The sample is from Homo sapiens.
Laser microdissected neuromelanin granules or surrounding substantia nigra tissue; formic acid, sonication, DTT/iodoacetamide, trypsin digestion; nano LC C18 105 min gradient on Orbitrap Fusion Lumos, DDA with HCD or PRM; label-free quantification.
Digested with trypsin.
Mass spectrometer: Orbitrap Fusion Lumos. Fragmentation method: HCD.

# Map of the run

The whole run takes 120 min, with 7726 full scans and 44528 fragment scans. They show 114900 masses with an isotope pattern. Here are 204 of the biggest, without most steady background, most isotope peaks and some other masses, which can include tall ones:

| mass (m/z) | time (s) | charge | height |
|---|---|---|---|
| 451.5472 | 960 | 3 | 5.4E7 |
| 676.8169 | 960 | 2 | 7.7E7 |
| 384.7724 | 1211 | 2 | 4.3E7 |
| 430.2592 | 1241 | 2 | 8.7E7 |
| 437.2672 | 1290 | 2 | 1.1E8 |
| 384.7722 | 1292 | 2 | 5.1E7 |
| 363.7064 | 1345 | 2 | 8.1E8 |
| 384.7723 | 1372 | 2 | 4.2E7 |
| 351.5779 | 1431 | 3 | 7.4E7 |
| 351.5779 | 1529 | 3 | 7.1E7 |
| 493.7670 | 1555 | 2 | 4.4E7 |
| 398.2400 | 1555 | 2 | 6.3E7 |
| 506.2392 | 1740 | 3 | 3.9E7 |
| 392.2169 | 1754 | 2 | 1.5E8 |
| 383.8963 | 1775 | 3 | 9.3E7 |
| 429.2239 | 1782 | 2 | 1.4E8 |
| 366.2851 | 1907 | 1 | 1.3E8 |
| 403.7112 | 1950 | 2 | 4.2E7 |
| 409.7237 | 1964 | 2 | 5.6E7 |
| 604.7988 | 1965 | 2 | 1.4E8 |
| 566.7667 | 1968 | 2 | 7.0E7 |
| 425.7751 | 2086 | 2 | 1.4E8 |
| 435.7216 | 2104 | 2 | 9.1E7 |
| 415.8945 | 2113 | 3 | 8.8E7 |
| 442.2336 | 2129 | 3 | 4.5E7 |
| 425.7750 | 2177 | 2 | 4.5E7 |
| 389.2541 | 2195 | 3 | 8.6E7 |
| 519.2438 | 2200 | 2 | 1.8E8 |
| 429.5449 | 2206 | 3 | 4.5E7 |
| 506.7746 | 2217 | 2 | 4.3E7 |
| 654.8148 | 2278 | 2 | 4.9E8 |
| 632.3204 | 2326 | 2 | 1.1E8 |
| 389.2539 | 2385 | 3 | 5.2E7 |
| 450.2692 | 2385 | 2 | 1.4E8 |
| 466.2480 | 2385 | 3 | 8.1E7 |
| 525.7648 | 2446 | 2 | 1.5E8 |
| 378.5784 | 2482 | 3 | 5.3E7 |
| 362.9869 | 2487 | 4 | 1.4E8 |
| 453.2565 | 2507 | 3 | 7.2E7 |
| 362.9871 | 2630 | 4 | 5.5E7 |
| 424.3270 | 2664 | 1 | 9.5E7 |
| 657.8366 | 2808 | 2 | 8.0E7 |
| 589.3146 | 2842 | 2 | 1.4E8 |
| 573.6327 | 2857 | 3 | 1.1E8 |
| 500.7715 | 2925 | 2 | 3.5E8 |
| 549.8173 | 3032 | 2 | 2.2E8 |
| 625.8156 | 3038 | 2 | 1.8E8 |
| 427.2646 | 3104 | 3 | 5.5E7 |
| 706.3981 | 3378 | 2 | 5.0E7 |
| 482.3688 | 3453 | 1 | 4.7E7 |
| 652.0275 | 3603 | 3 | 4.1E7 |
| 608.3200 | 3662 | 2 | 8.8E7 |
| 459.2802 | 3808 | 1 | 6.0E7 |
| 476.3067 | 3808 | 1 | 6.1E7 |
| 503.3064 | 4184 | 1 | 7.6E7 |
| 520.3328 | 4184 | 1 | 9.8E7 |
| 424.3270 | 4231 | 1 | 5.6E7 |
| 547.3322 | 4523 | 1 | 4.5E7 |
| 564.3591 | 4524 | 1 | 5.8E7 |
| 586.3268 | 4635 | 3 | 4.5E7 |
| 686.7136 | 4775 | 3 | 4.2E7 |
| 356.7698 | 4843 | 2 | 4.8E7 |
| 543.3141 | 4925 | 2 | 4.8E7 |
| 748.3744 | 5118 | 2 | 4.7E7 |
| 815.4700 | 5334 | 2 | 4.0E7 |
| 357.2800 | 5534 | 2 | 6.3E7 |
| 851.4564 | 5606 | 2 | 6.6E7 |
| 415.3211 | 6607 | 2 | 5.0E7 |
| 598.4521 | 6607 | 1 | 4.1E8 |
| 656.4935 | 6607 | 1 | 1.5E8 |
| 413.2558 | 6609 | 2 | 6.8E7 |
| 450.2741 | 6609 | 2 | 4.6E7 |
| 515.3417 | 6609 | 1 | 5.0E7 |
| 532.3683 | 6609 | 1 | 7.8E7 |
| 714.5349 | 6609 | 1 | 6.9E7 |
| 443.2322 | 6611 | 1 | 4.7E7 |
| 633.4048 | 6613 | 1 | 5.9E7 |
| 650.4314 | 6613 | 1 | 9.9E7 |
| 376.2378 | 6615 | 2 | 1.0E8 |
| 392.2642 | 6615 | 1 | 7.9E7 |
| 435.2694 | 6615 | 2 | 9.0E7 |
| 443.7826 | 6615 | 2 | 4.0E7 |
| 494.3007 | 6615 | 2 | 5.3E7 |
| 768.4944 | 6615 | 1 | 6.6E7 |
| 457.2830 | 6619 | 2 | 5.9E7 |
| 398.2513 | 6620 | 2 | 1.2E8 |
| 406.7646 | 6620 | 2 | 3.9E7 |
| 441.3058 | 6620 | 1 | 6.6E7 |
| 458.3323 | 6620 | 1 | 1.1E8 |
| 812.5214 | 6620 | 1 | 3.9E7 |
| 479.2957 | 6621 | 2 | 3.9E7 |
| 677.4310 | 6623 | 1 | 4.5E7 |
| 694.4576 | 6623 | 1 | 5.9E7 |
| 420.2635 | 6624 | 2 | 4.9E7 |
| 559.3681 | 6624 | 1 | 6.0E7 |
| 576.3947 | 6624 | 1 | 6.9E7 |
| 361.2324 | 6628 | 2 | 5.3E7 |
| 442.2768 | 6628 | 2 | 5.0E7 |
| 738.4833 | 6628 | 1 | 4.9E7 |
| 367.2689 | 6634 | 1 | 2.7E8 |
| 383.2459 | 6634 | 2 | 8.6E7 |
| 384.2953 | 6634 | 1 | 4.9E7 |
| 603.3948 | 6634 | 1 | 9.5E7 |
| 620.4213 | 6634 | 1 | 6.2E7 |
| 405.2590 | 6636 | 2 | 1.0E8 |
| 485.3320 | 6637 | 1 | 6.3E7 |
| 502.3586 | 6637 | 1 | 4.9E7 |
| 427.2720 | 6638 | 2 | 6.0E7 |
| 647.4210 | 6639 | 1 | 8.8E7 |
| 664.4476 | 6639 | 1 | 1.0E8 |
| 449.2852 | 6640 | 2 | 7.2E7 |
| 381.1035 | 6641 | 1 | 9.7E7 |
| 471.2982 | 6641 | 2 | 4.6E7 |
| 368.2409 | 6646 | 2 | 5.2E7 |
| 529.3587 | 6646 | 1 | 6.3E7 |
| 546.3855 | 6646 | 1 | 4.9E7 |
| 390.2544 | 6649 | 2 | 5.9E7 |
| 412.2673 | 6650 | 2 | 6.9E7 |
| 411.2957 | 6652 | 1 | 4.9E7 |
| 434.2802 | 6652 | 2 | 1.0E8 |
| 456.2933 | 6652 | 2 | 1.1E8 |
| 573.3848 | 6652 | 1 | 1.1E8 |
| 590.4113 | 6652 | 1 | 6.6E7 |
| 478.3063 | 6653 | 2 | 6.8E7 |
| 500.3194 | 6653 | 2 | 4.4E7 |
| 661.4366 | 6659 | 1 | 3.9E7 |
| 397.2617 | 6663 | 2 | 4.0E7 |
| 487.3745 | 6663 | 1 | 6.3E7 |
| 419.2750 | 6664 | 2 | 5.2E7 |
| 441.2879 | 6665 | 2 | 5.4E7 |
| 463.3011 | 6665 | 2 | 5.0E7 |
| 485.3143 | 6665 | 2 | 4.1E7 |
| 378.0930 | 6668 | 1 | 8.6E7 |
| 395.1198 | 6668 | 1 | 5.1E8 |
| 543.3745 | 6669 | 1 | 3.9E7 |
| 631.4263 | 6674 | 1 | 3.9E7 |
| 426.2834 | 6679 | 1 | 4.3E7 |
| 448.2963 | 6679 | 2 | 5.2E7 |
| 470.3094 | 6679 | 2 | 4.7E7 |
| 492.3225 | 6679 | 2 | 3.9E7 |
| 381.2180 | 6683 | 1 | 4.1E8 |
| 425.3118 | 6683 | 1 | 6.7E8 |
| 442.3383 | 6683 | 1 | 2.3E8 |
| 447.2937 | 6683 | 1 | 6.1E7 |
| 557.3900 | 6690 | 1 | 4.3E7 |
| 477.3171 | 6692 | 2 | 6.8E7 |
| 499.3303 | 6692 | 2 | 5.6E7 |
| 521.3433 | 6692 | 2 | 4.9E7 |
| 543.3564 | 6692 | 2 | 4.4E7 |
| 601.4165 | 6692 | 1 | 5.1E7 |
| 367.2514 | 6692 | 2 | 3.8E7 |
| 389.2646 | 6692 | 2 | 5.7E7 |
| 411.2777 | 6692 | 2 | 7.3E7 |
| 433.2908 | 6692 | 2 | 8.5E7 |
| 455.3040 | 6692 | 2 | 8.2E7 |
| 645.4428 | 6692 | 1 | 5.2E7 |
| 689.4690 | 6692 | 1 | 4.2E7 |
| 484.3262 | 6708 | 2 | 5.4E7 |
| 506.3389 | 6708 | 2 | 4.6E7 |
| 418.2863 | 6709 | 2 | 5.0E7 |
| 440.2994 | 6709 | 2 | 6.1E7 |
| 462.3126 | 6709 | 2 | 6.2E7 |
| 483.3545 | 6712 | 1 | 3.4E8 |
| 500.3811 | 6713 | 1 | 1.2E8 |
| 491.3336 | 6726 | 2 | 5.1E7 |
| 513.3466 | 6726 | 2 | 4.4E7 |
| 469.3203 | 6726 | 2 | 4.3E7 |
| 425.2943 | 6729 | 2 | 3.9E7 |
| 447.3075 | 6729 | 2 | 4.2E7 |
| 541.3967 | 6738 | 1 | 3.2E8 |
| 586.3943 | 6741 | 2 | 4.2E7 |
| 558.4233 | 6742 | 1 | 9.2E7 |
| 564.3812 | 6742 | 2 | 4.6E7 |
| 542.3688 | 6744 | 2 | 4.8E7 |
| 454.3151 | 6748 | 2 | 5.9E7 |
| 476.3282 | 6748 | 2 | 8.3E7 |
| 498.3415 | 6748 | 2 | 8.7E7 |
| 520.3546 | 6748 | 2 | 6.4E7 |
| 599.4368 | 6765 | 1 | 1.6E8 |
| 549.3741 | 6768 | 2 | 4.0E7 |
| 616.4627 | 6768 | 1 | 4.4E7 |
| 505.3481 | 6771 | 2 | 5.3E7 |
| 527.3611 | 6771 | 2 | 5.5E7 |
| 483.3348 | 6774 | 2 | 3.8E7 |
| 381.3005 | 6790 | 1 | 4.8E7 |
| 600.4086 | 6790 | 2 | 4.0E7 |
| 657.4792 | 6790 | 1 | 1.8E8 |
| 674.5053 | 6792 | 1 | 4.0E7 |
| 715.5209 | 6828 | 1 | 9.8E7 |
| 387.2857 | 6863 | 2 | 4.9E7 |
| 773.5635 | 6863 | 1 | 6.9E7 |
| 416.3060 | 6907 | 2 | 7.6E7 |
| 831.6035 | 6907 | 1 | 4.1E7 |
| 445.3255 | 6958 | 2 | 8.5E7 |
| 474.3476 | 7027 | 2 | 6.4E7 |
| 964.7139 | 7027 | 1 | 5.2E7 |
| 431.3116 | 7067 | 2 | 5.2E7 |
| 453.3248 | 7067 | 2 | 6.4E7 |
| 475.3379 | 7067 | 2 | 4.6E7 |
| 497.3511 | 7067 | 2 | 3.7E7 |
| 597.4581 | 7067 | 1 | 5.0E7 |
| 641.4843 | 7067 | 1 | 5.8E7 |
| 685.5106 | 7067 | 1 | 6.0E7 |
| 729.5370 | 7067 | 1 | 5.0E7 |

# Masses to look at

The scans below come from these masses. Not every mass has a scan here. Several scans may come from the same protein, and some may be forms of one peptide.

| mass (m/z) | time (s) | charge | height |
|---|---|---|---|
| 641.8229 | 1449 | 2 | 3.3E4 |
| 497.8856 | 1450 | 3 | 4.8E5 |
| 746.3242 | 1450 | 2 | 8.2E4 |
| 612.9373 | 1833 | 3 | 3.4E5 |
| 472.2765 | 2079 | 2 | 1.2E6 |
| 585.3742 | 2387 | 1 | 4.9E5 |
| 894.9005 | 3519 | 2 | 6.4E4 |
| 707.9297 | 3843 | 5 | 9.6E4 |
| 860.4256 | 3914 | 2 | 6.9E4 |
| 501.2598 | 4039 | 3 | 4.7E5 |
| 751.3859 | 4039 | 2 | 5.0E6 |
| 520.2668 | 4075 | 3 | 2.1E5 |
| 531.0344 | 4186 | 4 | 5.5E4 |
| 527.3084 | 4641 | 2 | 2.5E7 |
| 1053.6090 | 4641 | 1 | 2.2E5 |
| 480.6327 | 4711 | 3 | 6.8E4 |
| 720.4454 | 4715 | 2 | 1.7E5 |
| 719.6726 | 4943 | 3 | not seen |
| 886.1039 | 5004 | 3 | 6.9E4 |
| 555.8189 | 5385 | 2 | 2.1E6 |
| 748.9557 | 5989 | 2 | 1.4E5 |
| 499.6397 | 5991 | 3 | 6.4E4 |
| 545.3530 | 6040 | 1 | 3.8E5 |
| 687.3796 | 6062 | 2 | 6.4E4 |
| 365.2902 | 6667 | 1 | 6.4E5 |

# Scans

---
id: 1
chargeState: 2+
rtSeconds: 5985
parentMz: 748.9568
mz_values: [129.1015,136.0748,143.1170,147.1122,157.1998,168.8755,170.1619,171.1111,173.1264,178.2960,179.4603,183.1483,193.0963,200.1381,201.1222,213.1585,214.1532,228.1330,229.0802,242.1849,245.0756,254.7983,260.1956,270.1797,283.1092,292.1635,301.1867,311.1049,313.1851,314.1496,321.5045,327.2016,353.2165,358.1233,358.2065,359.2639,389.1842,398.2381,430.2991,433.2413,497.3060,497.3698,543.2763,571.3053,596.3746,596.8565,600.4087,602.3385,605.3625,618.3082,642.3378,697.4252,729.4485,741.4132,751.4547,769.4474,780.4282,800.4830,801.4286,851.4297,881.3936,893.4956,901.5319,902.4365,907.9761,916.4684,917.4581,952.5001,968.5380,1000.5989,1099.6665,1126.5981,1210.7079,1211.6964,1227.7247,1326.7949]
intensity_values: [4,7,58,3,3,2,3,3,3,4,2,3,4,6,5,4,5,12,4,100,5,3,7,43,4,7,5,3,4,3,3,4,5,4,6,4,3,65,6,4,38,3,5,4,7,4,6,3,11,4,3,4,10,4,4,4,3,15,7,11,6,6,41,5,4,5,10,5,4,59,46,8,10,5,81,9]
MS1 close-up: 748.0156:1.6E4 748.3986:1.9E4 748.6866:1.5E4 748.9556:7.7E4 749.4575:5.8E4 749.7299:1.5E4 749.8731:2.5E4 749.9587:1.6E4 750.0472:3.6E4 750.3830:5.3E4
Likeliest peptide: (+57.02)-IVQVVTAEAVAVLK
Estimated confidence: probable, 90%
Source protein: Microtubule-associated protein 2 (MAP2, P11137)
Matched peaks: 129.1015 -> y_1-H2O | 143.1170 -> a_1 | 147.1122 -> y_1 | 171.1111 -> b_1 | 173.1264 -> int(VT-CO) | 200.1381 -> int(VQ-CO) | 201.1222 -> int(VT) | 213.1585 -> int(VL) | 228.1330 -> int(VQ) | 242.1849 -> a_2 | 260.1956 -> y_2 | 270.1797 -> b_2 | 327.2016 -> int(VQV) | 359.2639 -> y_3 | 398.2381 -> b_3 | 430.2991 -> y_4 | 497.3060 -> b_4 | 596.3746 -> b_5 | 600.4087 -> y_6 | 605.3625 -> y_12-H2O 2+ | 697.4252 -> b_6 | 729.4485 -> y_7 | 800.4830 -> y_8 | 901.5319 -> y_9 | 968.5380 -> b_9 | 1000.5989 -> y_10 | 1099.6665 -> y_11 | 1210.7079 -> y_12-NH3 | 1227.7247 -> y_12 | 1326.7949 -> y_13

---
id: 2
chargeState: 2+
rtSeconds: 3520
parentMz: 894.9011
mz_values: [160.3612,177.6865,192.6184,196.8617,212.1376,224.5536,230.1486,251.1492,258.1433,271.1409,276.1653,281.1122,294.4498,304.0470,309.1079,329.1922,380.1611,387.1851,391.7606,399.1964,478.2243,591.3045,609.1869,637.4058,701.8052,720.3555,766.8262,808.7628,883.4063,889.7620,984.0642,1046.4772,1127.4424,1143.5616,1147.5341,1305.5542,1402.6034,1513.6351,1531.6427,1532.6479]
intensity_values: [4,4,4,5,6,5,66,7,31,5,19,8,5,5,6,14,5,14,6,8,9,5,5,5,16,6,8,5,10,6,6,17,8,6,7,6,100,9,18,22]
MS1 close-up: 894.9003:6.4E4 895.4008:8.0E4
Likeliest peptide: (+57.02)-SIEPGSDYYELSDTR
Estimated confidence: likely, 70%
Source protein: Microtubule-associated protein 2 (MAP2, P11137), if the peptide is right
Matched peaks: 230.1486 -> a_2 | 258.1433 -> b_2 | 276.1653 -> y_2 | 387.1851 -> b_3 | 478.2243 -> y_4 | 591.3045 -> y_5 | 701.8052 -> y_12 2+ | 720.3555 -> y_6 | 883.4063 -> y_7 | 1046.4772 -> y_8 | 1305.5542 -> y_11 | 1402.6034 -> y_12 | 1513.6351 -> b_13 | 1531.6427 -> y_13 | 1532.6479 -> y_13 isotope

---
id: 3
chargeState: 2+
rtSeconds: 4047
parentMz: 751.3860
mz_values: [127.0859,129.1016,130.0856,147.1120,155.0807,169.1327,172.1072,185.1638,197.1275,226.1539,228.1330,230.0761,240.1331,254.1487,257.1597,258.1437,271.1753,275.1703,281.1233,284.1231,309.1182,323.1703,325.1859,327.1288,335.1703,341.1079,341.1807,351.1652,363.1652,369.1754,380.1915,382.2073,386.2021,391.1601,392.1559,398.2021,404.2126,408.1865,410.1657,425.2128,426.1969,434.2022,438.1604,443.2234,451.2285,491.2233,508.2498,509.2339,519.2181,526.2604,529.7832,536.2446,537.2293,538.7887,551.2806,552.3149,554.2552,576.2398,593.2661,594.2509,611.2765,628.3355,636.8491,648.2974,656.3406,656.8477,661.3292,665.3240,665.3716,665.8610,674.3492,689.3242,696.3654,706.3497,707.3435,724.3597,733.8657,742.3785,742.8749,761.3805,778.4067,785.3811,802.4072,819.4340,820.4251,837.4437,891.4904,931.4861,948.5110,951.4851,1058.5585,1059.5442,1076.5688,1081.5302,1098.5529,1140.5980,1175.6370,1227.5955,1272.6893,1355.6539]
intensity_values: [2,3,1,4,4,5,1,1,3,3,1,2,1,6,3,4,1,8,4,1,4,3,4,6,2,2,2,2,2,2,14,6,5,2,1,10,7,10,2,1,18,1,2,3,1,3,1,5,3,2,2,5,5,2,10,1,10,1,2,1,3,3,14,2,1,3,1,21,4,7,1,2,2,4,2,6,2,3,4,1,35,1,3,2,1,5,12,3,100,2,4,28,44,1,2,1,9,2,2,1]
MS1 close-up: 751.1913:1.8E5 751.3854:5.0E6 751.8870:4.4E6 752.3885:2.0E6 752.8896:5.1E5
Likeliest peptide: GDGPVQGIINFEQK
Estimated confidence: confident, 99%
Source protein: Superoxide dismutase [Cu-Zn] (SOD1, P00441)
Matched peaks: 127.0859 -> int(GP-CO) | 129.1016 -> y_1-H2O | 130.0856 -> y_1-NH3 | 147.1120 -> y_1 | 155.0807 -> int(GP) | 169.1327 -> int(PV-CO) | 197.1275 -> int(PV) | 228.1330 -> int(VQ) | 230.0761 -> b_3 | 254.1487 -> int(GPV) | 257.1597 -> y_2-H2O | 258.1437 -> y_2-NH3 | 275.1703 -> y_2 | 309.1182 -> b_4-H2O | 325.1859 -> int(PVQ) | 327.1288 -> b_4 | 369.1754 -> int(DGPV) | 382.2073 -> int(GPVQ) | 386.2021 -> y_3-H2O | 391.1601 -> int(NFE) | 398.2021 -> a_5 | 404.2126 -> y_3 | 408.1865 -> b_5-H2O | 426.1969 -> b_5 | 519.2181 -> int(NFEQ) | 526.2604 -> a_6 | 529.7832 -> y_9-H2O 2+ | 536.2446 -> b_6-H2O | 537.2293 -> b_6-NH3 | 538.7887 -> y_9 2+ | 551.2806 -> y_4 | 554.2552 -> b_6 | 593.2661 -> b_7-H2O | 594.2509 -> b_7-NH3 | 611.2765 -> b_7 | 628.3355 -> y_11-NH3 2+ | 636.8491 -> y_11 2+ | 648.2974 -> y_5-NH3 | 656.8477 -> y_12-NH3 2+ | 665.3240 -> y_5 | 696.3654 -> a_8 | 706.3497 -> b_8-H2O | 724.3597 -> b_8 | 742.3785 -> precursor-H2O 2+ | 742.8749 -> precursor-NH3 2+ | 761.3805 -> y_6-NH3 | 778.4067 -> y_6 | 819.4340 -> b_9-H2O | 820.4251 -> b_9-NH3 | 837.4437 -> b_9 | 891.4904 -> y_7 | 931.4861 -> y_8-NH3 | 948.5110 -> y_8 | 951.4851 -> b_10 | 1058.5585 -> y_9-H2O | 1059.5442 -> y_9-NH3 | 1076.5688 -> y_9 | 1081.5302 -> b_11-NH3 | 1098.5529 -> b_11 | 1175.6370 -> y_10 | 1227.5955 -> b_12 | 1272.6893 -> y_11 | 1355.6539 -> b_13

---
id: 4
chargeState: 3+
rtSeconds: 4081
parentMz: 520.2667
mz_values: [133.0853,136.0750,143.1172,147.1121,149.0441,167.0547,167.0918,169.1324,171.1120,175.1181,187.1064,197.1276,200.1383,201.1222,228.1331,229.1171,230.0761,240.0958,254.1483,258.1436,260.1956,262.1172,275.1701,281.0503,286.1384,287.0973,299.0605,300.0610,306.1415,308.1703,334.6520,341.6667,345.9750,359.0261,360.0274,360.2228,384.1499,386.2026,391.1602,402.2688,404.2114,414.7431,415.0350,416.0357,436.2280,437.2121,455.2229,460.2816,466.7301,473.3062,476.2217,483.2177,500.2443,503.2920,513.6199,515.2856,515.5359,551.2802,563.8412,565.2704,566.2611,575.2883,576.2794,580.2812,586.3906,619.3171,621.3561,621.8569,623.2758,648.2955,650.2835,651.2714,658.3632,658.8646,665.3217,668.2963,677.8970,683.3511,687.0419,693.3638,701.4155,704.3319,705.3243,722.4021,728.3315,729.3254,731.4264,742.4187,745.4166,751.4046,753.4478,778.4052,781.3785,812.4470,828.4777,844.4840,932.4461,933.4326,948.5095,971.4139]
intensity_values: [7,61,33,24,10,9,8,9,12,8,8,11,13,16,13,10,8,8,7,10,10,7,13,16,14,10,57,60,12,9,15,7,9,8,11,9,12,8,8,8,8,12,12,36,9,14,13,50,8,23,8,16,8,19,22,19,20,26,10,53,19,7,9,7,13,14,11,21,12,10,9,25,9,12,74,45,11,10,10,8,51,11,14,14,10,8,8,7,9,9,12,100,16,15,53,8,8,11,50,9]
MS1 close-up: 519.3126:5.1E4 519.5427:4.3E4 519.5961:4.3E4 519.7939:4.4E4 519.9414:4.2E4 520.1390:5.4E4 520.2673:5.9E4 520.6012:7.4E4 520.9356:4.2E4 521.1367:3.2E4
Against scan 3, this peptide measures about 57.02 Da heavier. Recurring here: that scan's y_1, y_2, y_3, y_4, y_5, y_6 and y_8. Moved by the same mass: that scan's b_3 to 287.0973, b_4 to 384.1499, b_5 to 483.2177, b_7 to 668.2963, b_8 to 781.3785.
Likeliest peptide: (+57.02)-GDGPVQGIINFEQK
Estimated confidence: likely, 65%
Other candidates: GD(+57.02)GPVQGIINFEQK (unlikely, 5%)
The fragments leave the site open.
Source protein: Superoxide dismutase [Cu-Zn] (SOD1, P00441), if the peptide is right
Matched peaks (first sequence): 147.1121 -> y_1 | 230.0761 -> b_2 | 254.1483 -> int(GPV) | 258.1436 -> y_2-NH3 | 275.1701 -> y_2 | 287.0973 -> b_3 | 384.1499 -> b_4 | 386.2026 -> y_3-H2O | 391.1602 -> int(NFE) | 404.2114 -> y_3 | 455.2229 -> a_5 | 483.2177 -> b_5 | 551.2802 -> y_4 | 648.2955 -> y_5-NH3 | 650.2835 -> b_7-H2O | 651.2714 -> b_7-NH3 | 665.3217 -> y_5 | 668.2963 -> b_7 | 778.4052 -> y_6 | 781.3785 -> b_8 | 948.5095 -> y_8

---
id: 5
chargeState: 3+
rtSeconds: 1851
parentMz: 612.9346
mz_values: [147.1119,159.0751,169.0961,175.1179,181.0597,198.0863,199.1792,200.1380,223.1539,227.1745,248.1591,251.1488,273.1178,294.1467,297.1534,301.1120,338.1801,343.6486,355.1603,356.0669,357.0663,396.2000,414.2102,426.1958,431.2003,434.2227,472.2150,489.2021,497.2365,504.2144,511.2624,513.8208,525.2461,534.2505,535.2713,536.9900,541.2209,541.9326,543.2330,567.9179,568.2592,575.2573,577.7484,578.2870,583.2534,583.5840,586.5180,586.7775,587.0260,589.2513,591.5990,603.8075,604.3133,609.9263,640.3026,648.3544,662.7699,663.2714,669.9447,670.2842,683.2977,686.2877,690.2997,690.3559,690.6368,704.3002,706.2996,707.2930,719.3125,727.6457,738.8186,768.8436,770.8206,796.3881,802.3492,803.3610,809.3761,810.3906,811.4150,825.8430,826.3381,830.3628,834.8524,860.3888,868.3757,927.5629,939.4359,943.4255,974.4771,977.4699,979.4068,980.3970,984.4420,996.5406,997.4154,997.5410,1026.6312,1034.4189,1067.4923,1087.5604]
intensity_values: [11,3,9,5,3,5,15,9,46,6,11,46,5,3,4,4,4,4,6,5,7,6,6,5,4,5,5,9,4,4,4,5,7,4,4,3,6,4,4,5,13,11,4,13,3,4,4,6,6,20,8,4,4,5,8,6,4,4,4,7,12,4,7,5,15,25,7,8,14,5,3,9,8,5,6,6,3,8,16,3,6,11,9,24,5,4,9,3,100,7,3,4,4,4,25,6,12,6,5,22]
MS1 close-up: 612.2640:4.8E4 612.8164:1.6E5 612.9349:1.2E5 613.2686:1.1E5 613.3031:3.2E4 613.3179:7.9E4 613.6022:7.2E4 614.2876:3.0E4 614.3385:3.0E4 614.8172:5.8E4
Likeliest peptide: APQEADAFM(+15.99)GVESGHM(+15.99)K
Estimated confidence: confident, 99%
Source protein: Microtubule-associated protein 2 (MAP2, P11137)
Matched peaks: 147.1119 -> y_1 | 169.0961 -> b_2 | 294.1467 -> y_2 | 297.1534 -> b_3 | 343.6486 -> y_6-H2O 2+ | 355.1603 -> int(PQE) | 426.1958 -> b_4 | 431.2003 -> y_3 | 472.2150 -> y_9-CH4SO 2+ | 497.2365 -> b_5 | 504.2144 -> y_9 2+ | 511.2624 -> y_5-CH4SO | 541.2209 -> int(PQEAD) | 575.2573 -> y_5 | 577.7484 -> y_10 2+ | 589.2513 -> y_16 3+ | 591.5990 -> precursor-CH4SO 3+ | 640.3026 -> y_6-CH4SO | 683.2977 -> b_7 | 686.2877 -> y_6-H2O | 704.3002 -> y_6 | 706.2996 -> y_13 2+ | 738.8186 -> y_14-CH4SO 2+ | 770.8206 -> y_14 2+ | 796.3881 -> y_8-CH4SO | 803.3610 -> y_7 | 825.8430 -> y_15-H2O 2+ | 826.3381 -> y_15-NH3 2+ | 830.3628 -> b_8 | 834.8524 -> y_15 2+ | 860.3888 -> y_8 | 943.4255 -> y_9-CH4SO | 1034.4189 -> b_10

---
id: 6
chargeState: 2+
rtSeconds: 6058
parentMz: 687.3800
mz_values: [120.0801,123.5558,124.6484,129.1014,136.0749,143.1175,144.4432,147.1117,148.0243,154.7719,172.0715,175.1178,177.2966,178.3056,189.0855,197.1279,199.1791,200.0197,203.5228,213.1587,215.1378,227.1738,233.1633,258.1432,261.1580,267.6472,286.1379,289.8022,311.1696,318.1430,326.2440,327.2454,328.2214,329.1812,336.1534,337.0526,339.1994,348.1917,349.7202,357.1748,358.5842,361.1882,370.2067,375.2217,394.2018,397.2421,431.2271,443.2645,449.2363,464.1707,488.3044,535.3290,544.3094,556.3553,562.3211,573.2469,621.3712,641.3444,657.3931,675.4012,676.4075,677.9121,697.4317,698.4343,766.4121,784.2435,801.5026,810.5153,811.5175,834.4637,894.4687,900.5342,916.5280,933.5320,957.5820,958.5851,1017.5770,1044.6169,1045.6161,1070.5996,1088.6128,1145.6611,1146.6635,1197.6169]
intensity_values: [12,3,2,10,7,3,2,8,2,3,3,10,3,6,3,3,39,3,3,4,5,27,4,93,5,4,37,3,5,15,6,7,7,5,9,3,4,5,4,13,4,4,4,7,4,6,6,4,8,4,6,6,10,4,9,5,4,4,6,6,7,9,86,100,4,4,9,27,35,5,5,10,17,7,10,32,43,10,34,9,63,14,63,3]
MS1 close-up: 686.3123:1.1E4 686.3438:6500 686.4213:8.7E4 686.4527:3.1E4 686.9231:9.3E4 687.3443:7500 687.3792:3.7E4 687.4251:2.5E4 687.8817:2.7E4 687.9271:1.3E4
Likeliest peptide: (+57.02)-DLATDLSLIEVK
Estimated confidence: possible, 50%
Other candidates: D(+57.02)LATDLSLIEVK (unlikely, 15%)
The fragments leave the site open.
Source protein: Microtubule-associated protein 2 (MAP2, P11137), if the peptide is right
Matched peaks (first sequence): 129.1014 -> y_1-H2O | 147.1117 -> y_1 | 258.1432 -> a_2 | 286.1379 -> b_2 | 329.1812 -> a_3 | 357.1748 -> b_3 | 375.2217 -> y_3 | 488.3044 -> y_4 | 573.2469 -> b_5 | 801.5026 -> y_7 | 916.5280 -> y_8 | 1017.5770 -> y_9 | 1070.5996 -> y_10-H2O | 1088.6128 -> y_10

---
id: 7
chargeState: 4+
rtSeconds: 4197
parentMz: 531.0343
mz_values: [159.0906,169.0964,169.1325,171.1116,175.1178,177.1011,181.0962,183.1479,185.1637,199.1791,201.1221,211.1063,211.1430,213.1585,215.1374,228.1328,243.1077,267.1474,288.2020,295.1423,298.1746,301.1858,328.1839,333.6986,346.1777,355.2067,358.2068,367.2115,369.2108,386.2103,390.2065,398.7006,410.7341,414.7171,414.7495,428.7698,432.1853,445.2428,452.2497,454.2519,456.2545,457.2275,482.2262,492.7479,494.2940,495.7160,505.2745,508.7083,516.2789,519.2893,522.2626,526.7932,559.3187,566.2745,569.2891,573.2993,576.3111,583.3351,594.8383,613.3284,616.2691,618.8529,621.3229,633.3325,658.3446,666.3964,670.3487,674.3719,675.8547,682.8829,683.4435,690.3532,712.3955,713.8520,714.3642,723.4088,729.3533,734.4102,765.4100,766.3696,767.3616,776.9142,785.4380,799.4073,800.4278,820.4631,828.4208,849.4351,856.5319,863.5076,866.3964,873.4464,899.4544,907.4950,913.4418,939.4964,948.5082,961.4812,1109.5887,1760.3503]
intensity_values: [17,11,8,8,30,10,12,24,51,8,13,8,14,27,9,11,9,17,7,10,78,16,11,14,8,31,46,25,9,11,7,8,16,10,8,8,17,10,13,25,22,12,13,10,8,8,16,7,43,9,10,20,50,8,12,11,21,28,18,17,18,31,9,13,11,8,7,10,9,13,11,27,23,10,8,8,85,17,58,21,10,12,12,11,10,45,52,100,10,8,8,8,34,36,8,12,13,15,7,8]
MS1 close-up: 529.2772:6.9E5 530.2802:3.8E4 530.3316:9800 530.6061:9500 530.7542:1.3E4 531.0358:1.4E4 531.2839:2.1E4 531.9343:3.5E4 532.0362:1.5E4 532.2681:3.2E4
Likeliest peptide: KDEWGLVAPISPGPLTPM(+57.02)R
Estimated confidence: likely, 70%
Source protein: Microtubule-associated protein 2 (MAP2, P11137), if the peptide is right
Matched peaks: 159.0906 -> imm. W | 175.1178 -> y_1 | 386.2103 -> y_6 2+ | 414.7171 -> b_7 2+ | 616.2691 -> b_5 | 675.8547 -> b_13 2+ | 729.3533 -> b_6 | 800.4278 -> a_7 | 828.4208 -> b_7 | 899.4544 -> b_8 | 939.4964 -> y_17 2+ | 1109.5887 -> b_10

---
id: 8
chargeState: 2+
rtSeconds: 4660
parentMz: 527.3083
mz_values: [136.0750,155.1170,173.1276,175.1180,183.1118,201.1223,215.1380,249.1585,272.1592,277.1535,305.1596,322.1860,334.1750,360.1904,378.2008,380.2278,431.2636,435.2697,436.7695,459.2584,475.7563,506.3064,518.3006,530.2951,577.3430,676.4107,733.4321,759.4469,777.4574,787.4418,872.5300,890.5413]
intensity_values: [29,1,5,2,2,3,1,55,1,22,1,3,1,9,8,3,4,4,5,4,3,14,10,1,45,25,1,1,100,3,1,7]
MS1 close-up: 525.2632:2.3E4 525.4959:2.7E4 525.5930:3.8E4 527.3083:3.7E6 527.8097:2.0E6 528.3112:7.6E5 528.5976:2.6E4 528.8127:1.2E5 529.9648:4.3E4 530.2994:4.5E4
Likeliest peptide: YLTVAAIFR
Estimated confidence: confident, 99%
Source protein: Tubulin beta-2A chain (TUBB2A, Q13885) (or a close relative)
Matched peaks: 136.0750 -> imm. Y | 173.1276 -> int(TV-CO) | 175.1180 -> y_1 | 183.1118 -> int(TV-H2O) | 201.1223 -> int(TV) | 215.1380 -> int(LT) | 249.1585 -> a_2 | 272.1592 -> int(TVA) | 277.1535 -> b_2 | 305.1596 -> y_2-NH3 | 322.1860 -> y_2 | 360.1904 -> b_3-H2O | 378.2008 -> b_3 | 380.2278 -> y_7-H2O 2+ | 435.2697 -> y_3 | 436.7695 -> y_8-H2O 2+ | 459.2584 -> b_4-H2O | 506.3064 -> y_4 | 518.3006 -> precursor-H2O 2+ | 530.2951 -> b_5-H2O | 577.3430 -> y_5 | 676.4107 -> y_6 | 759.4469 -> y_7-H2O | 777.4574 -> y_7 | 872.5300 -> y_8-H2O | 890.5413 -> y_8

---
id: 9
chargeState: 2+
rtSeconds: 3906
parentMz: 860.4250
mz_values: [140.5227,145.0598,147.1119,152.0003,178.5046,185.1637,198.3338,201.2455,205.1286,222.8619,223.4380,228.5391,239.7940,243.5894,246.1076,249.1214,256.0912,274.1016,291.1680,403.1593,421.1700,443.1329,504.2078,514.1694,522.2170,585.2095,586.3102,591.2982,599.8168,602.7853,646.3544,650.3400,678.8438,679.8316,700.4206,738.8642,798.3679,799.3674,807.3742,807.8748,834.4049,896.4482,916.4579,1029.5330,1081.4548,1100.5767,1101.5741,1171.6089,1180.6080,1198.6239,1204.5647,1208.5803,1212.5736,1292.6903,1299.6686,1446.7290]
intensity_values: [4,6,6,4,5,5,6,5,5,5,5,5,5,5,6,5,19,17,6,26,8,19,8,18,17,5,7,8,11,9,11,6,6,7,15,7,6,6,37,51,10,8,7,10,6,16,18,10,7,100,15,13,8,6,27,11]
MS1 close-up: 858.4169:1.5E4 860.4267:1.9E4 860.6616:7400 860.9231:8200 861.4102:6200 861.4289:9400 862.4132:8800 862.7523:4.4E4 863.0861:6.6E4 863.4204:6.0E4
Likeliest peptide: (+57.02)-DTFTPSGQEPILTEK
Estimated confidence: unlikely, 35%
Source protein: Microtubule-associated protein 2 (MAP2, P11137), if the peptide is right
Matched peaks: 145.0598 -> a_1 | 147.1119 -> y_1 | 246.1076 -> a_2 | 249.1214 -> int(TF) | 256.0912 -> b_2-H2O | 274.1016 -> b_2 | 403.1593 -> b_3-H2O | 421.1700 -> b_3 | 504.2078 -> b_4-H2O | 522.2170 -> b_4 | 591.2982 -> y_11-NH3 2+ | 599.8168 -> y_11 2+ | 650.3400 -> y_12 2+ | 700.4206 -> y_6 | 1101.5741 -> y_10 | 1180.6080 -> y_11-H2O | 1198.6239 -> y_11 | 1299.6686 -> y_12 | 1446.7290 -> y_13

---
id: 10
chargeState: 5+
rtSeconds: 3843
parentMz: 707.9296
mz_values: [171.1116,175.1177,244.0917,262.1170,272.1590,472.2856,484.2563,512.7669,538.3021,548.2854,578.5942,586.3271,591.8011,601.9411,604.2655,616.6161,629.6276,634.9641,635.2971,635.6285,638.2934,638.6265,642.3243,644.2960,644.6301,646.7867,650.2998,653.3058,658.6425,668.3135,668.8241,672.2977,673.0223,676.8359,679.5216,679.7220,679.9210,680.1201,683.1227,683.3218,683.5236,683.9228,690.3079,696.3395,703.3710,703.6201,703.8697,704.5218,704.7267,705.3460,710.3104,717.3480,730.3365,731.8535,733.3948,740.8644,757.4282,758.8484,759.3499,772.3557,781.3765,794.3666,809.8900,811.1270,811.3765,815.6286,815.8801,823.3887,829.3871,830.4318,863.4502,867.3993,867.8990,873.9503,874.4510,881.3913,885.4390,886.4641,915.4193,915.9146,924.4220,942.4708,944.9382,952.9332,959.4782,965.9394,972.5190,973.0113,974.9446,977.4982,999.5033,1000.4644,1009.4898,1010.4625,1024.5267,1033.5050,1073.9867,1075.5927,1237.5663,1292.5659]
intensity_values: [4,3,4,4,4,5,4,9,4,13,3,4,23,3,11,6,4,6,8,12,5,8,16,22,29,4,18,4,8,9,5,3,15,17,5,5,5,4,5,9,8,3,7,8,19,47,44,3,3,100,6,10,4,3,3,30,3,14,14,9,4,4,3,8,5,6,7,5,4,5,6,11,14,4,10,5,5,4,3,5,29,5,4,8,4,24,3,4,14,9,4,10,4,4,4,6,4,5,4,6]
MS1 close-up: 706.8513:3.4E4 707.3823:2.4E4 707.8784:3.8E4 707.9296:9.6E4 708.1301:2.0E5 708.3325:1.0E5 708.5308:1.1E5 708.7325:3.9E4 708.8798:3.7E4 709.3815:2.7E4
Likeliest peptide: unknown

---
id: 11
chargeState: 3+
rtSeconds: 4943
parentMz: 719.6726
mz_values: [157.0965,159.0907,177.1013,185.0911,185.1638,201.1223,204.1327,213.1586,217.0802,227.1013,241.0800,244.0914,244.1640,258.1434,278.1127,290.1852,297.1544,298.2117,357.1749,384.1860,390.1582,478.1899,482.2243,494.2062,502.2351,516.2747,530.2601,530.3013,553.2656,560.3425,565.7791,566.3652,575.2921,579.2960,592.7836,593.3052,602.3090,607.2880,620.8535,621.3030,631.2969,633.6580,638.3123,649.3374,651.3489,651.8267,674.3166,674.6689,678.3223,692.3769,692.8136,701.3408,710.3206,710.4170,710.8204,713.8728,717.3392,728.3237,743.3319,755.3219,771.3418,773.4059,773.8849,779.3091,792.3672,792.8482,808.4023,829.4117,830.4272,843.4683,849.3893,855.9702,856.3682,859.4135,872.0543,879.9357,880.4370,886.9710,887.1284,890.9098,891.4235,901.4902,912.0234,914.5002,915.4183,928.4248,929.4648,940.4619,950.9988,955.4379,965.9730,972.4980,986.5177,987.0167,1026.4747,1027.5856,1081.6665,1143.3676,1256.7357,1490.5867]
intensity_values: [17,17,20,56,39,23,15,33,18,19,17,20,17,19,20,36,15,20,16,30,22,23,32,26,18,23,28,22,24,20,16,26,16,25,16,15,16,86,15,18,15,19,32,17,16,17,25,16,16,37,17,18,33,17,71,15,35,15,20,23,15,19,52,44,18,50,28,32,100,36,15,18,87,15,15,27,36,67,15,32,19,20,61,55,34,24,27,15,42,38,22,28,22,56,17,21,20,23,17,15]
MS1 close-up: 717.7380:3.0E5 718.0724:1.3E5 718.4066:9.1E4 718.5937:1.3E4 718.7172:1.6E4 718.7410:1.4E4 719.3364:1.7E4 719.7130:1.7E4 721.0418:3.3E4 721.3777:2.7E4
Likeliest peptide: QDSFPVSLEQAVTDSAM(+15.99)TSK
Estimated confidence: probable, 90%
Source protein: Microtubule-associated protein 2 (MAP2, P11137)
Matched peaks: 244.0914 -> b_2 | 478.1899 -> b_4 | 482.2243 -> y_4 | 553.2656 -> y_5 | 674.3166 -> b_6 | 743.3319 -> b_7-H2O | 755.3219 -> y_7 | 792.3672 -> y_8-CH4SO | 856.3682 -> y_8 | 955.4379 -> y_9 | 1026.4747 -> y_10

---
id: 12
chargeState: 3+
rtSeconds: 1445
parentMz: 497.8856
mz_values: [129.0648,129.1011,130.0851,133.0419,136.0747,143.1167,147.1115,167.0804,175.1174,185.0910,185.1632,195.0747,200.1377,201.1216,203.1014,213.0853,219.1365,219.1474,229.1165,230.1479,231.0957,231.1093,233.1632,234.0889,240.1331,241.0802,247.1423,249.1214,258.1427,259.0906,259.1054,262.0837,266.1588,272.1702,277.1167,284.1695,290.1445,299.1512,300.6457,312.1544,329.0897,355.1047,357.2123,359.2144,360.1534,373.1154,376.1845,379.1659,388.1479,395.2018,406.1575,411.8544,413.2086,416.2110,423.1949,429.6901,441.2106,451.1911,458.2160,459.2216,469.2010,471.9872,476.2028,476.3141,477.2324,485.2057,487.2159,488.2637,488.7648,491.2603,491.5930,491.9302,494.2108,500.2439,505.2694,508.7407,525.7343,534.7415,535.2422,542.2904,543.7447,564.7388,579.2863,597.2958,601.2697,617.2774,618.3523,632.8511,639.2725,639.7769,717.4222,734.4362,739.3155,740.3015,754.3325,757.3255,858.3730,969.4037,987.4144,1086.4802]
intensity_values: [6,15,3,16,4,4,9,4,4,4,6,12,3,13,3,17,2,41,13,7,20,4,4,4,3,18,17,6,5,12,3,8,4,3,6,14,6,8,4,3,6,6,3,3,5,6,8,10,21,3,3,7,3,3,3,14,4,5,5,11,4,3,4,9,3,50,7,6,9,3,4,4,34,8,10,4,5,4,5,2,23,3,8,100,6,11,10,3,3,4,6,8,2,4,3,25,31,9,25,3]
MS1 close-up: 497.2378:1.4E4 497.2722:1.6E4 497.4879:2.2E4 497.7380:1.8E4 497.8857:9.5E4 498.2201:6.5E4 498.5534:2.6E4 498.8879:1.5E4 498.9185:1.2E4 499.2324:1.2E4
Likeliest peptide: EEFVETC(+57.02)PSEHK
Estimated confidence: confident, 99%
Source protein: Microtubule-associated protein 2 (MAP2, P11137)
Matched peaks: 129.1011 -> y_1-H2O | 130.0851 -> y_1-NH3 | 133.0419 -> imm. C(cam) | 147.1115 -> y_1 | 167.0804 -> int(PS-H2O) | 185.0910 -> int(PS) | 201.1216 -> int(VE-CO) | 219.1474 -> int(FV-CO) | 229.1165 -> int(VE) | 231.0957 -> a_2 | 234.0889 -> int(TC(+57.02)-CO) | 241.0802 -> b_2-H2O | 247.1423 -> int(FV) | 249.1214 -> int(EF-CO) | 259.0906 -> b_2 | 259.1054 -> int(EF-H2O) | 262.0837 -> int(TC(+57.02)) | 266.1588 -> y_2-H2O | 277.1167 -> int(EF) | 284.1695 -> y_2 | 290.1445 -> y_5-H2O 2+ | 299.1512 -> y_5 2+ | 376.1845 -> int(EFV) | 379.1659 -> y_6 2+ | 388.1479 -> b_3-H2O | 395.2018 -> y_3-H2O | 406.1575 -> b_3 | 411.8544 -> y_10 3+ | 413.2086 -> y_3 | 429.6901 -> y_7 2+ | 451.1911 -> int(PSEH) | 477.2324 -> int(FVET) | 485.2057 -> y_8-H2O 2+ | 487.2159 -> b_4-H2O | 494.2108 -> y_8 2+ | 500.2439 -> y_4 | 534.7415 -> y_9-H2O 2+ | 535.2422 -> y_9-H2O 2+ isotope | 543.7447 -> y_9 2+ | 579.2863 -> y_5-H2O | 597.2958 -> y_5 | 617.2774 -> y_10 2+ | 739.3155 -> y_6-H2O | 740.3015 -> y_6-NH3 | 757.3255 -> y_6 | 858.3730 -> y_7 | 969.4037 -> y_8-H2O | 987.4144 -> y_8 | 1086.4802 -> y_9

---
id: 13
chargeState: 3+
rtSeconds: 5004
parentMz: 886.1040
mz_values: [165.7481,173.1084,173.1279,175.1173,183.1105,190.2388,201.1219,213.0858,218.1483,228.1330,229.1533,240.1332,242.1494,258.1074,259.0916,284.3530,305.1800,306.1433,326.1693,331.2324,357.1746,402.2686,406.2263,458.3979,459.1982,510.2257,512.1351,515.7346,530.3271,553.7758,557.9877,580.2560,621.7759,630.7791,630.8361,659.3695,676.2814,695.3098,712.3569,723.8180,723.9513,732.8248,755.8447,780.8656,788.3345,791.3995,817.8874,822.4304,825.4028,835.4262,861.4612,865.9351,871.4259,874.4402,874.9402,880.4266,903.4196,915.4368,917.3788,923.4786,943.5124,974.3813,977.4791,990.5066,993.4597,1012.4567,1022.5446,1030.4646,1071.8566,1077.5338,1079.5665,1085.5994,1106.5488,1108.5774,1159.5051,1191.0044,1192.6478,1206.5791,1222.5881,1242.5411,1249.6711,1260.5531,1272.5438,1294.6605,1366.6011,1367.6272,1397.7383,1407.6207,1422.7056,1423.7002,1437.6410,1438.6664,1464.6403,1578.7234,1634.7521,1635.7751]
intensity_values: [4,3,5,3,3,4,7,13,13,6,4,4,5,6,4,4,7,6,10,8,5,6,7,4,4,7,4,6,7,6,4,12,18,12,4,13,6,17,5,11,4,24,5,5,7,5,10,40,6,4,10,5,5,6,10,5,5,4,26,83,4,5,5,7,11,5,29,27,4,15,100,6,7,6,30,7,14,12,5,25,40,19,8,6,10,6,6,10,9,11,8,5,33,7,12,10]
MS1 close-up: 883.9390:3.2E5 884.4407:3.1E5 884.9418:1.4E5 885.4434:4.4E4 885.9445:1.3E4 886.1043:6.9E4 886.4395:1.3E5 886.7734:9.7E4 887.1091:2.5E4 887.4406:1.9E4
Likeliest peptide: K(+57.02)TEEAGDEIETFGLGVTYEQALAK
Estimated confidence: unlikely, 15%
Other candidates: KTEEAGD(+57.02)EIETFGLGVTYEQALAK (unlikely, 10%); KTEE(+57.02)AGDEIETFGLGVTYEQALAK (unlikely, 10%); KTE(+57.02)EAGDEIETFGLGVTYEQALAK (unlikely, 10%)
The fragments leave the site open.
Source protein: Microtubule-associated protein 2 (MAP2, P11137), if the peptide is right
Matched peaks (first sequence): 201.1219 -> y_2-NH3 | 218.1483 -> y_2 | 228.1330 -> int(GLG) | 258.1074 -> int(EQ) | 259.0916 -> int(EE) | 306.1433 -> int(TFG) | 331.2324 -> y_3 | 402.2686 -> y_4 | 459.1982 -> b_8 2+ | 515.7346 -> b_9 2+ | 530.3271 -> y_5 | 580.2560 -> b_10 2+ | 621.7759 -> b_11-H2O 2+ | 630.7791 -> b_11 2+ | 659.3695 -> y_6 | 695.3098 -> b_12-H2O 2+ | 723.8180 -> b_13-H2O 2+ | 732.8248 -> b_13 2+ | 788.3345 -> b_7 | 822.4304 -> y_7 | 861.4612 -> y_16-H2O 2+ | 880.4266 -> precursor-NH3 3+ | 917.3788 -> b_8 | 923.4786 -> y_8 | 1012.4567 -> b_9-H2O | 1022.5446 -> y_9 | 1030.4646 -> b_9 | 1079.5665 -> y_10 | 1159.5051 -> b_10 | 1192.6478 -> y_11 | 1242.5411 -> b_11-H2O | 1249.6711 -> y_12 | 1260.5531 -> b_11 | 1407.6207 -> b_12 | 1464.6403 -> b_13 | 1634.7521 -> b_15

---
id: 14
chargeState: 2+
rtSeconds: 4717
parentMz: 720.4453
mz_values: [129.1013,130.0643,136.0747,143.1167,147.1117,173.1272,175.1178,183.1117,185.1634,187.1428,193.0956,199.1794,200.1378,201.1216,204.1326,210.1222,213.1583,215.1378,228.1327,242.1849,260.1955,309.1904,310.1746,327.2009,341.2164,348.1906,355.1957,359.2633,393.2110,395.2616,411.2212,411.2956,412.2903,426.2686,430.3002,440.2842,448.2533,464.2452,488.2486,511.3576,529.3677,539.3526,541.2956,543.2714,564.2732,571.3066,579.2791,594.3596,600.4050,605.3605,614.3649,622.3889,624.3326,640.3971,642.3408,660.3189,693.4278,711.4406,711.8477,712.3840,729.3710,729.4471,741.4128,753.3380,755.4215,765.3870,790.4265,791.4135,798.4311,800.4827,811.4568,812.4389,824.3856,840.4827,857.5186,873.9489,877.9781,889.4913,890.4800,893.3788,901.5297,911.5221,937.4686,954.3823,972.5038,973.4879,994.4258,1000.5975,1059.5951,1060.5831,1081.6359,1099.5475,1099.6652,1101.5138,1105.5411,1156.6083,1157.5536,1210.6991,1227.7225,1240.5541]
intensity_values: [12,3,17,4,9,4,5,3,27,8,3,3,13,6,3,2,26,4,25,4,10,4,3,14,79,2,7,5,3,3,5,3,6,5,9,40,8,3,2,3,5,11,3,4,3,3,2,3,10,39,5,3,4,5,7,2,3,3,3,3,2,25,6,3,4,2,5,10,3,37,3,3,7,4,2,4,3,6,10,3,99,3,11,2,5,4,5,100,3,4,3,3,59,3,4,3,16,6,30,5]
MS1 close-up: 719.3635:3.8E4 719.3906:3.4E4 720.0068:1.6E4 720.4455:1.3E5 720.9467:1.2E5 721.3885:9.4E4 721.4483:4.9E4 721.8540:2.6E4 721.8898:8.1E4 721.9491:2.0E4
Relative to scan 1, this peptide measures about 57.02 Da lighter. Shared peaks include that scan's y_4, y_6, y_7, y_8, y_9, y_10, y_11 and y_12. Shifted by that mass: that scan's b_2 to 213.1583, b_3 to 341.2164, b_4 to 440.2842, b_5 to 539.3526, b_6 to 640.3971.
Likeliest peptide: IVQVVTAEAVAVLK
Estimated confidence: confident, 99%
Source protein: Microtubule-associated protein 2 (MAP2, P11137)
Matched peaks: 129.1013 -> y_1-H2O | 147.1117 -> y_1 | 173.1272 -> int(VT-CO) | 183.1117 -> int(VT-H2O) | 185.1634 -> a_2 | 200.1378 -> int(VQ-CO) | 201.1216 -> int(VT) | 213.1583 -> b_2 | 228.1327 -> int(VQ) | 242.1849 -> y_2-H2O | 260.1955 -> y_2 | 327.2009 -> int(VQV) | 341.2164 -> b_3 | 359.2633 -> y_3 | 412.2903 -> y_4-H2O | 426.2686 -> int(VQVV) | 430.3002 -> y_4 | 440.2842 -> b_4 | 511.3576 -> a_5 | 529.3677 -> y_5 | 539.3526 -> b_5 | 600.4050 -> y_6 | 605.3605 -> y_12-H2O 2+ | 614.3649 -> y_12 2+ | 622.3889 -> b_6-H2O | 640.3971 -> b_6 | 693.4278 -> b_7-H2O | 711.4406 -> b_7 | 729.4471 -> y_7 | 800.4827 -> y_8 | 840.4827 -> b_8 | 901.5297 -> y_9 | 911.5221 -> b_9 | 1000.5975 -> y_10 | 1099.6652 -> y_11 | 1210.6991 -> y_12-NH3 | 1227.7225 -> y_12

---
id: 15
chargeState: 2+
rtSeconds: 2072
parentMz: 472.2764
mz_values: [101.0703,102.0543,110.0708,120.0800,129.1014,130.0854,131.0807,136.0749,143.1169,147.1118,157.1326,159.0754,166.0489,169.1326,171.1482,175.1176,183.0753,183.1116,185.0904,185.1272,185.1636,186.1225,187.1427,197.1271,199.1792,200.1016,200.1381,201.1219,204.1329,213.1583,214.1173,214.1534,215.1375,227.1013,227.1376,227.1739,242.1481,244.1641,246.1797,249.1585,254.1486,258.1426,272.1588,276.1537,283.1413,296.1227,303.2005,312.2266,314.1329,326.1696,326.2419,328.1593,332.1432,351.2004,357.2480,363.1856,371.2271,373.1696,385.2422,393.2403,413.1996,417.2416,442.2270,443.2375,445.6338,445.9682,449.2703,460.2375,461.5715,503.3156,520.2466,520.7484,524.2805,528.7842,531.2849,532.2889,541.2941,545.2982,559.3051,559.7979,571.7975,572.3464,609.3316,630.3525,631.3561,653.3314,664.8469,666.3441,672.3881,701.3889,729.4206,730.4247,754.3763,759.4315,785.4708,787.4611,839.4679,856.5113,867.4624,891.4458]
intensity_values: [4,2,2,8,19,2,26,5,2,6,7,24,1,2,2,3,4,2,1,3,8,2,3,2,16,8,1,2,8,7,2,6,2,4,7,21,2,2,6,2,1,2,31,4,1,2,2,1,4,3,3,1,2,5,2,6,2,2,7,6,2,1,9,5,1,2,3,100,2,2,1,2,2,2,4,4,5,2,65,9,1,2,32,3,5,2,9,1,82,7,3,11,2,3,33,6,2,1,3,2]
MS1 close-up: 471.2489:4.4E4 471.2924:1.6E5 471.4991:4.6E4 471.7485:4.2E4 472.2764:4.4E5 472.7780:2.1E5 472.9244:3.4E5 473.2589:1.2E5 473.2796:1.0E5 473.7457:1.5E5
Likeliest peptide: SAILVPSEK
Estimated confidence: confident, 99%
Source protein: Microtubule-associated protein 2 (MAP2, P11137)
Matched peaks: 102.0543 -> imm. E | 129.1014 -> y_1-H2O | 130.0854 -> y_1-NH3 | 131.0807 -> a_2 | 147.1118 -> y_1 | 157.1326 -> int(AI-CO) | 159.0754 -> b_2 | 169.1326 -> int(VP-CO) | 185.0904 -> int(PS) | 185.1272 -> int(AI) | 185.1636 -> int(LV-CO) | 197.1271 -> int(VP) | 199.1792 -> int(IL-CO) | 213.1583 -> int(LV) | 227.1739 -> int(IL) | 244.1641 -> a_3 | 254.1486 -> b_3-H2O | 258.1426 -> y_2-H2O | 272.1588 -> b_3 | 276.1537 -> y_2 | 296.1227 -> int(PSE-H2O) | 314.1329 -> int(PSE) | 326.2419 -> int(ILV) | 357.2480 -> a_4 | 363.1856 -> y_3 | 385.2422 -> b_4 | 393.2403 -> y_7 2+ | 413.1996 -> int(VPSE) | 442.2270 -> y_4-H2O | 460.2375 -> y_4 | 541.2941 -> y_5-H2O | 559.3051 -> y_5 | 672.3881 -> y_6 | 785.4708 -> y_7 | 856.5113 -> y_8

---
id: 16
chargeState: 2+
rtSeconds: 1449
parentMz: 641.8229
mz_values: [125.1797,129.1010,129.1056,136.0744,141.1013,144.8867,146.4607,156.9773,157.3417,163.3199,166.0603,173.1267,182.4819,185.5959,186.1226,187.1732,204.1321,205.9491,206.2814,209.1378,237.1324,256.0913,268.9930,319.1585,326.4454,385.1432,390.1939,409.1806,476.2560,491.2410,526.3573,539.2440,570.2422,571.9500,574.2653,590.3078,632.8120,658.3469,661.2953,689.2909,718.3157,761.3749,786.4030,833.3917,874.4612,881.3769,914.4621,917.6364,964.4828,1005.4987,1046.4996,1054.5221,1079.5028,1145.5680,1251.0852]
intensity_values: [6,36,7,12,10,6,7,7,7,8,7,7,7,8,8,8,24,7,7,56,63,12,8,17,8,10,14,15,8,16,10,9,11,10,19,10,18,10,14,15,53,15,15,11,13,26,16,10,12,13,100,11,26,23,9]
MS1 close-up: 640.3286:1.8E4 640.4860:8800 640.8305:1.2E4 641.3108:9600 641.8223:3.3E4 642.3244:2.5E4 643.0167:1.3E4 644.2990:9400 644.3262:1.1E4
Likeliest peptide: unknown

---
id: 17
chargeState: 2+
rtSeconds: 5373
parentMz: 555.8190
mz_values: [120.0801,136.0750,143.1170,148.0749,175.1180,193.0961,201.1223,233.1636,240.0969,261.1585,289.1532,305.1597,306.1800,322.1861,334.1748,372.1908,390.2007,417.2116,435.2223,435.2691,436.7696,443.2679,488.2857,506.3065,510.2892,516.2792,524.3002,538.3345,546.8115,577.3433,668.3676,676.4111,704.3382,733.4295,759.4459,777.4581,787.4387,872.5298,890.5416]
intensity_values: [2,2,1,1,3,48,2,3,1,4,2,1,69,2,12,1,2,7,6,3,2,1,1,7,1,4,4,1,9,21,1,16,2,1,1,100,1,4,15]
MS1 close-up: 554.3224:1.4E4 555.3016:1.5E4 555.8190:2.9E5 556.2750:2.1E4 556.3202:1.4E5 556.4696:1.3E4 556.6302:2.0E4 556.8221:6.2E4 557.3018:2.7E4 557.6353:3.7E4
Against scan 8, this peptide measures about 57.02 Da heavier. Recurring here: scan 8's y_1, y_2, y_3, y_4, y_5, y_6, y_7 and y_8. Moved by the same mass: that scan's b_2 to 334.1748, b_3 to 435.2223.
Likeliest peptide: (+57.02)-YLTVAAIFR
Estimated confidence: likely, 80%
Source protein: Tubulin beta-2A chain (TUBB2A, Q13885) (or a close relative), if the peptide is right
Matched peaks: 120.0801 -> imm. F | 136.0750 -> imm. Y | 175.1180 -> y_1 | 193.0961 -> a_1 | 201.1223 -> int(TV) | 233.1636 -> int(IF-CO) | 261.1585 -> int(IF) | 305.1597 -> y_2-NH3 | 306.1800 -> a_2 | 322.1861 -> y_2 | 334.1748 -> b_2 | 417.2116 -> b_3-H2O | 435.2223 -> b_3 | 435.2691 -> y_3 | 436.7696 -> y_8-H2O 2+ | 506.3065 -> y_4 | 516.2792 -> b_4-H2O | 546.8115 -> precursor-H2O 2+ | 577.3433 -> y_5 | 676.4111 -> y_6 | 759.4459 -> y_7-H2O | 777.4581 -> y_7 | 872.5298 -> y_8-H2O | 890.5416 -> y_8

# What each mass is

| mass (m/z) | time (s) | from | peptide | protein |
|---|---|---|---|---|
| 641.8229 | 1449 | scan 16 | unknown | - |
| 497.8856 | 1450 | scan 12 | EEFVETC(+57.02)PSEHK | MAP2 |
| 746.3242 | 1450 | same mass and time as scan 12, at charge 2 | EEFVETC(+57.02)PSEHK | MAP2 |
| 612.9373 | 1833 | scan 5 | APQEADAFM(+15.99)GVESGHM(+15.99)K | MAP2 |
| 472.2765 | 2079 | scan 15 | SAILVPSEK | MAP2 |
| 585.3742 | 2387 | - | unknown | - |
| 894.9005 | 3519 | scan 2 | (+57.02)-SIEPGSDYYELSDTR (uncertain) | MAP2, if the peptide is right |
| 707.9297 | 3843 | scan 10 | unknown | - |
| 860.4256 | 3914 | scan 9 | (+57.02)-DTFTPSGQEPILTEK (only a guess) | MAP2, if the peptide is right |
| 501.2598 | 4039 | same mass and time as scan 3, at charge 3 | GDGPVQGIINFEQK | SOD1 |
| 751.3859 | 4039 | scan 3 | GDGPVQGIINFEQK | SOD1 |
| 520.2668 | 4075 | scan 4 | (+57.02)-GDGPVQGIINFEQK (uncertain) | SOD1, if the peptide is right |
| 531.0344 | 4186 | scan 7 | KDEWGLVAPISPGPLTPM(+57.02)R (uncertain) | MAP2, if the peptide is right |
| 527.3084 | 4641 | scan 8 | YLTVAAIFR | TUBB2A (or a close relative) |
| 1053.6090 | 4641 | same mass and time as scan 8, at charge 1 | YLTVAAIFR | TUBB2A (or a close relative) |
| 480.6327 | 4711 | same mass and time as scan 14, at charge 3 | IVQVVTAEAVAVLK | MAP2 |
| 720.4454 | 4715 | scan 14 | IVQVVTAEAVAVLK | MAP2 |
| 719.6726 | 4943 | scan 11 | QDSFPVSLEQAVTDSAM(+15.99)TSK | MAP2 |
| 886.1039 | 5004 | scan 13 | K(+57.02)TEEAGDEIETFGLGVTYEQALAK (only a guess) | MAP2, if the peptide is right |
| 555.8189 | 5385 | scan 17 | (+57.02)-YLTVAAIFR (uncertain) | TUBB2A (or a close relative), if the peptide is right |
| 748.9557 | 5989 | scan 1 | (+57.02)-IVQVVTAEAVAVLK | MAP2 |
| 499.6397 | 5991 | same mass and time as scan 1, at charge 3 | (+57.02)-IVQVVTAEAVAVLK | MAP2 |
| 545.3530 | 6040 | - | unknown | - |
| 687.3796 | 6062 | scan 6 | (+57.02)-DLATDLSLIEVK (only a guess) | MAP2, if the peptide is right |
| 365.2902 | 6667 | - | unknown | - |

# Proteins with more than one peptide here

- Scans 1, 5, 11, 12, 14 and 15: 5 peptides of Microtubule-associated protein 2 (MAP2, P11137). These scans cover residues 94-107, 496-515, 1084-1100, 1267-1278 and 1634-1642 of its 1827 residues. Scans 2, 6, 7, 9 and 13 may belong here too.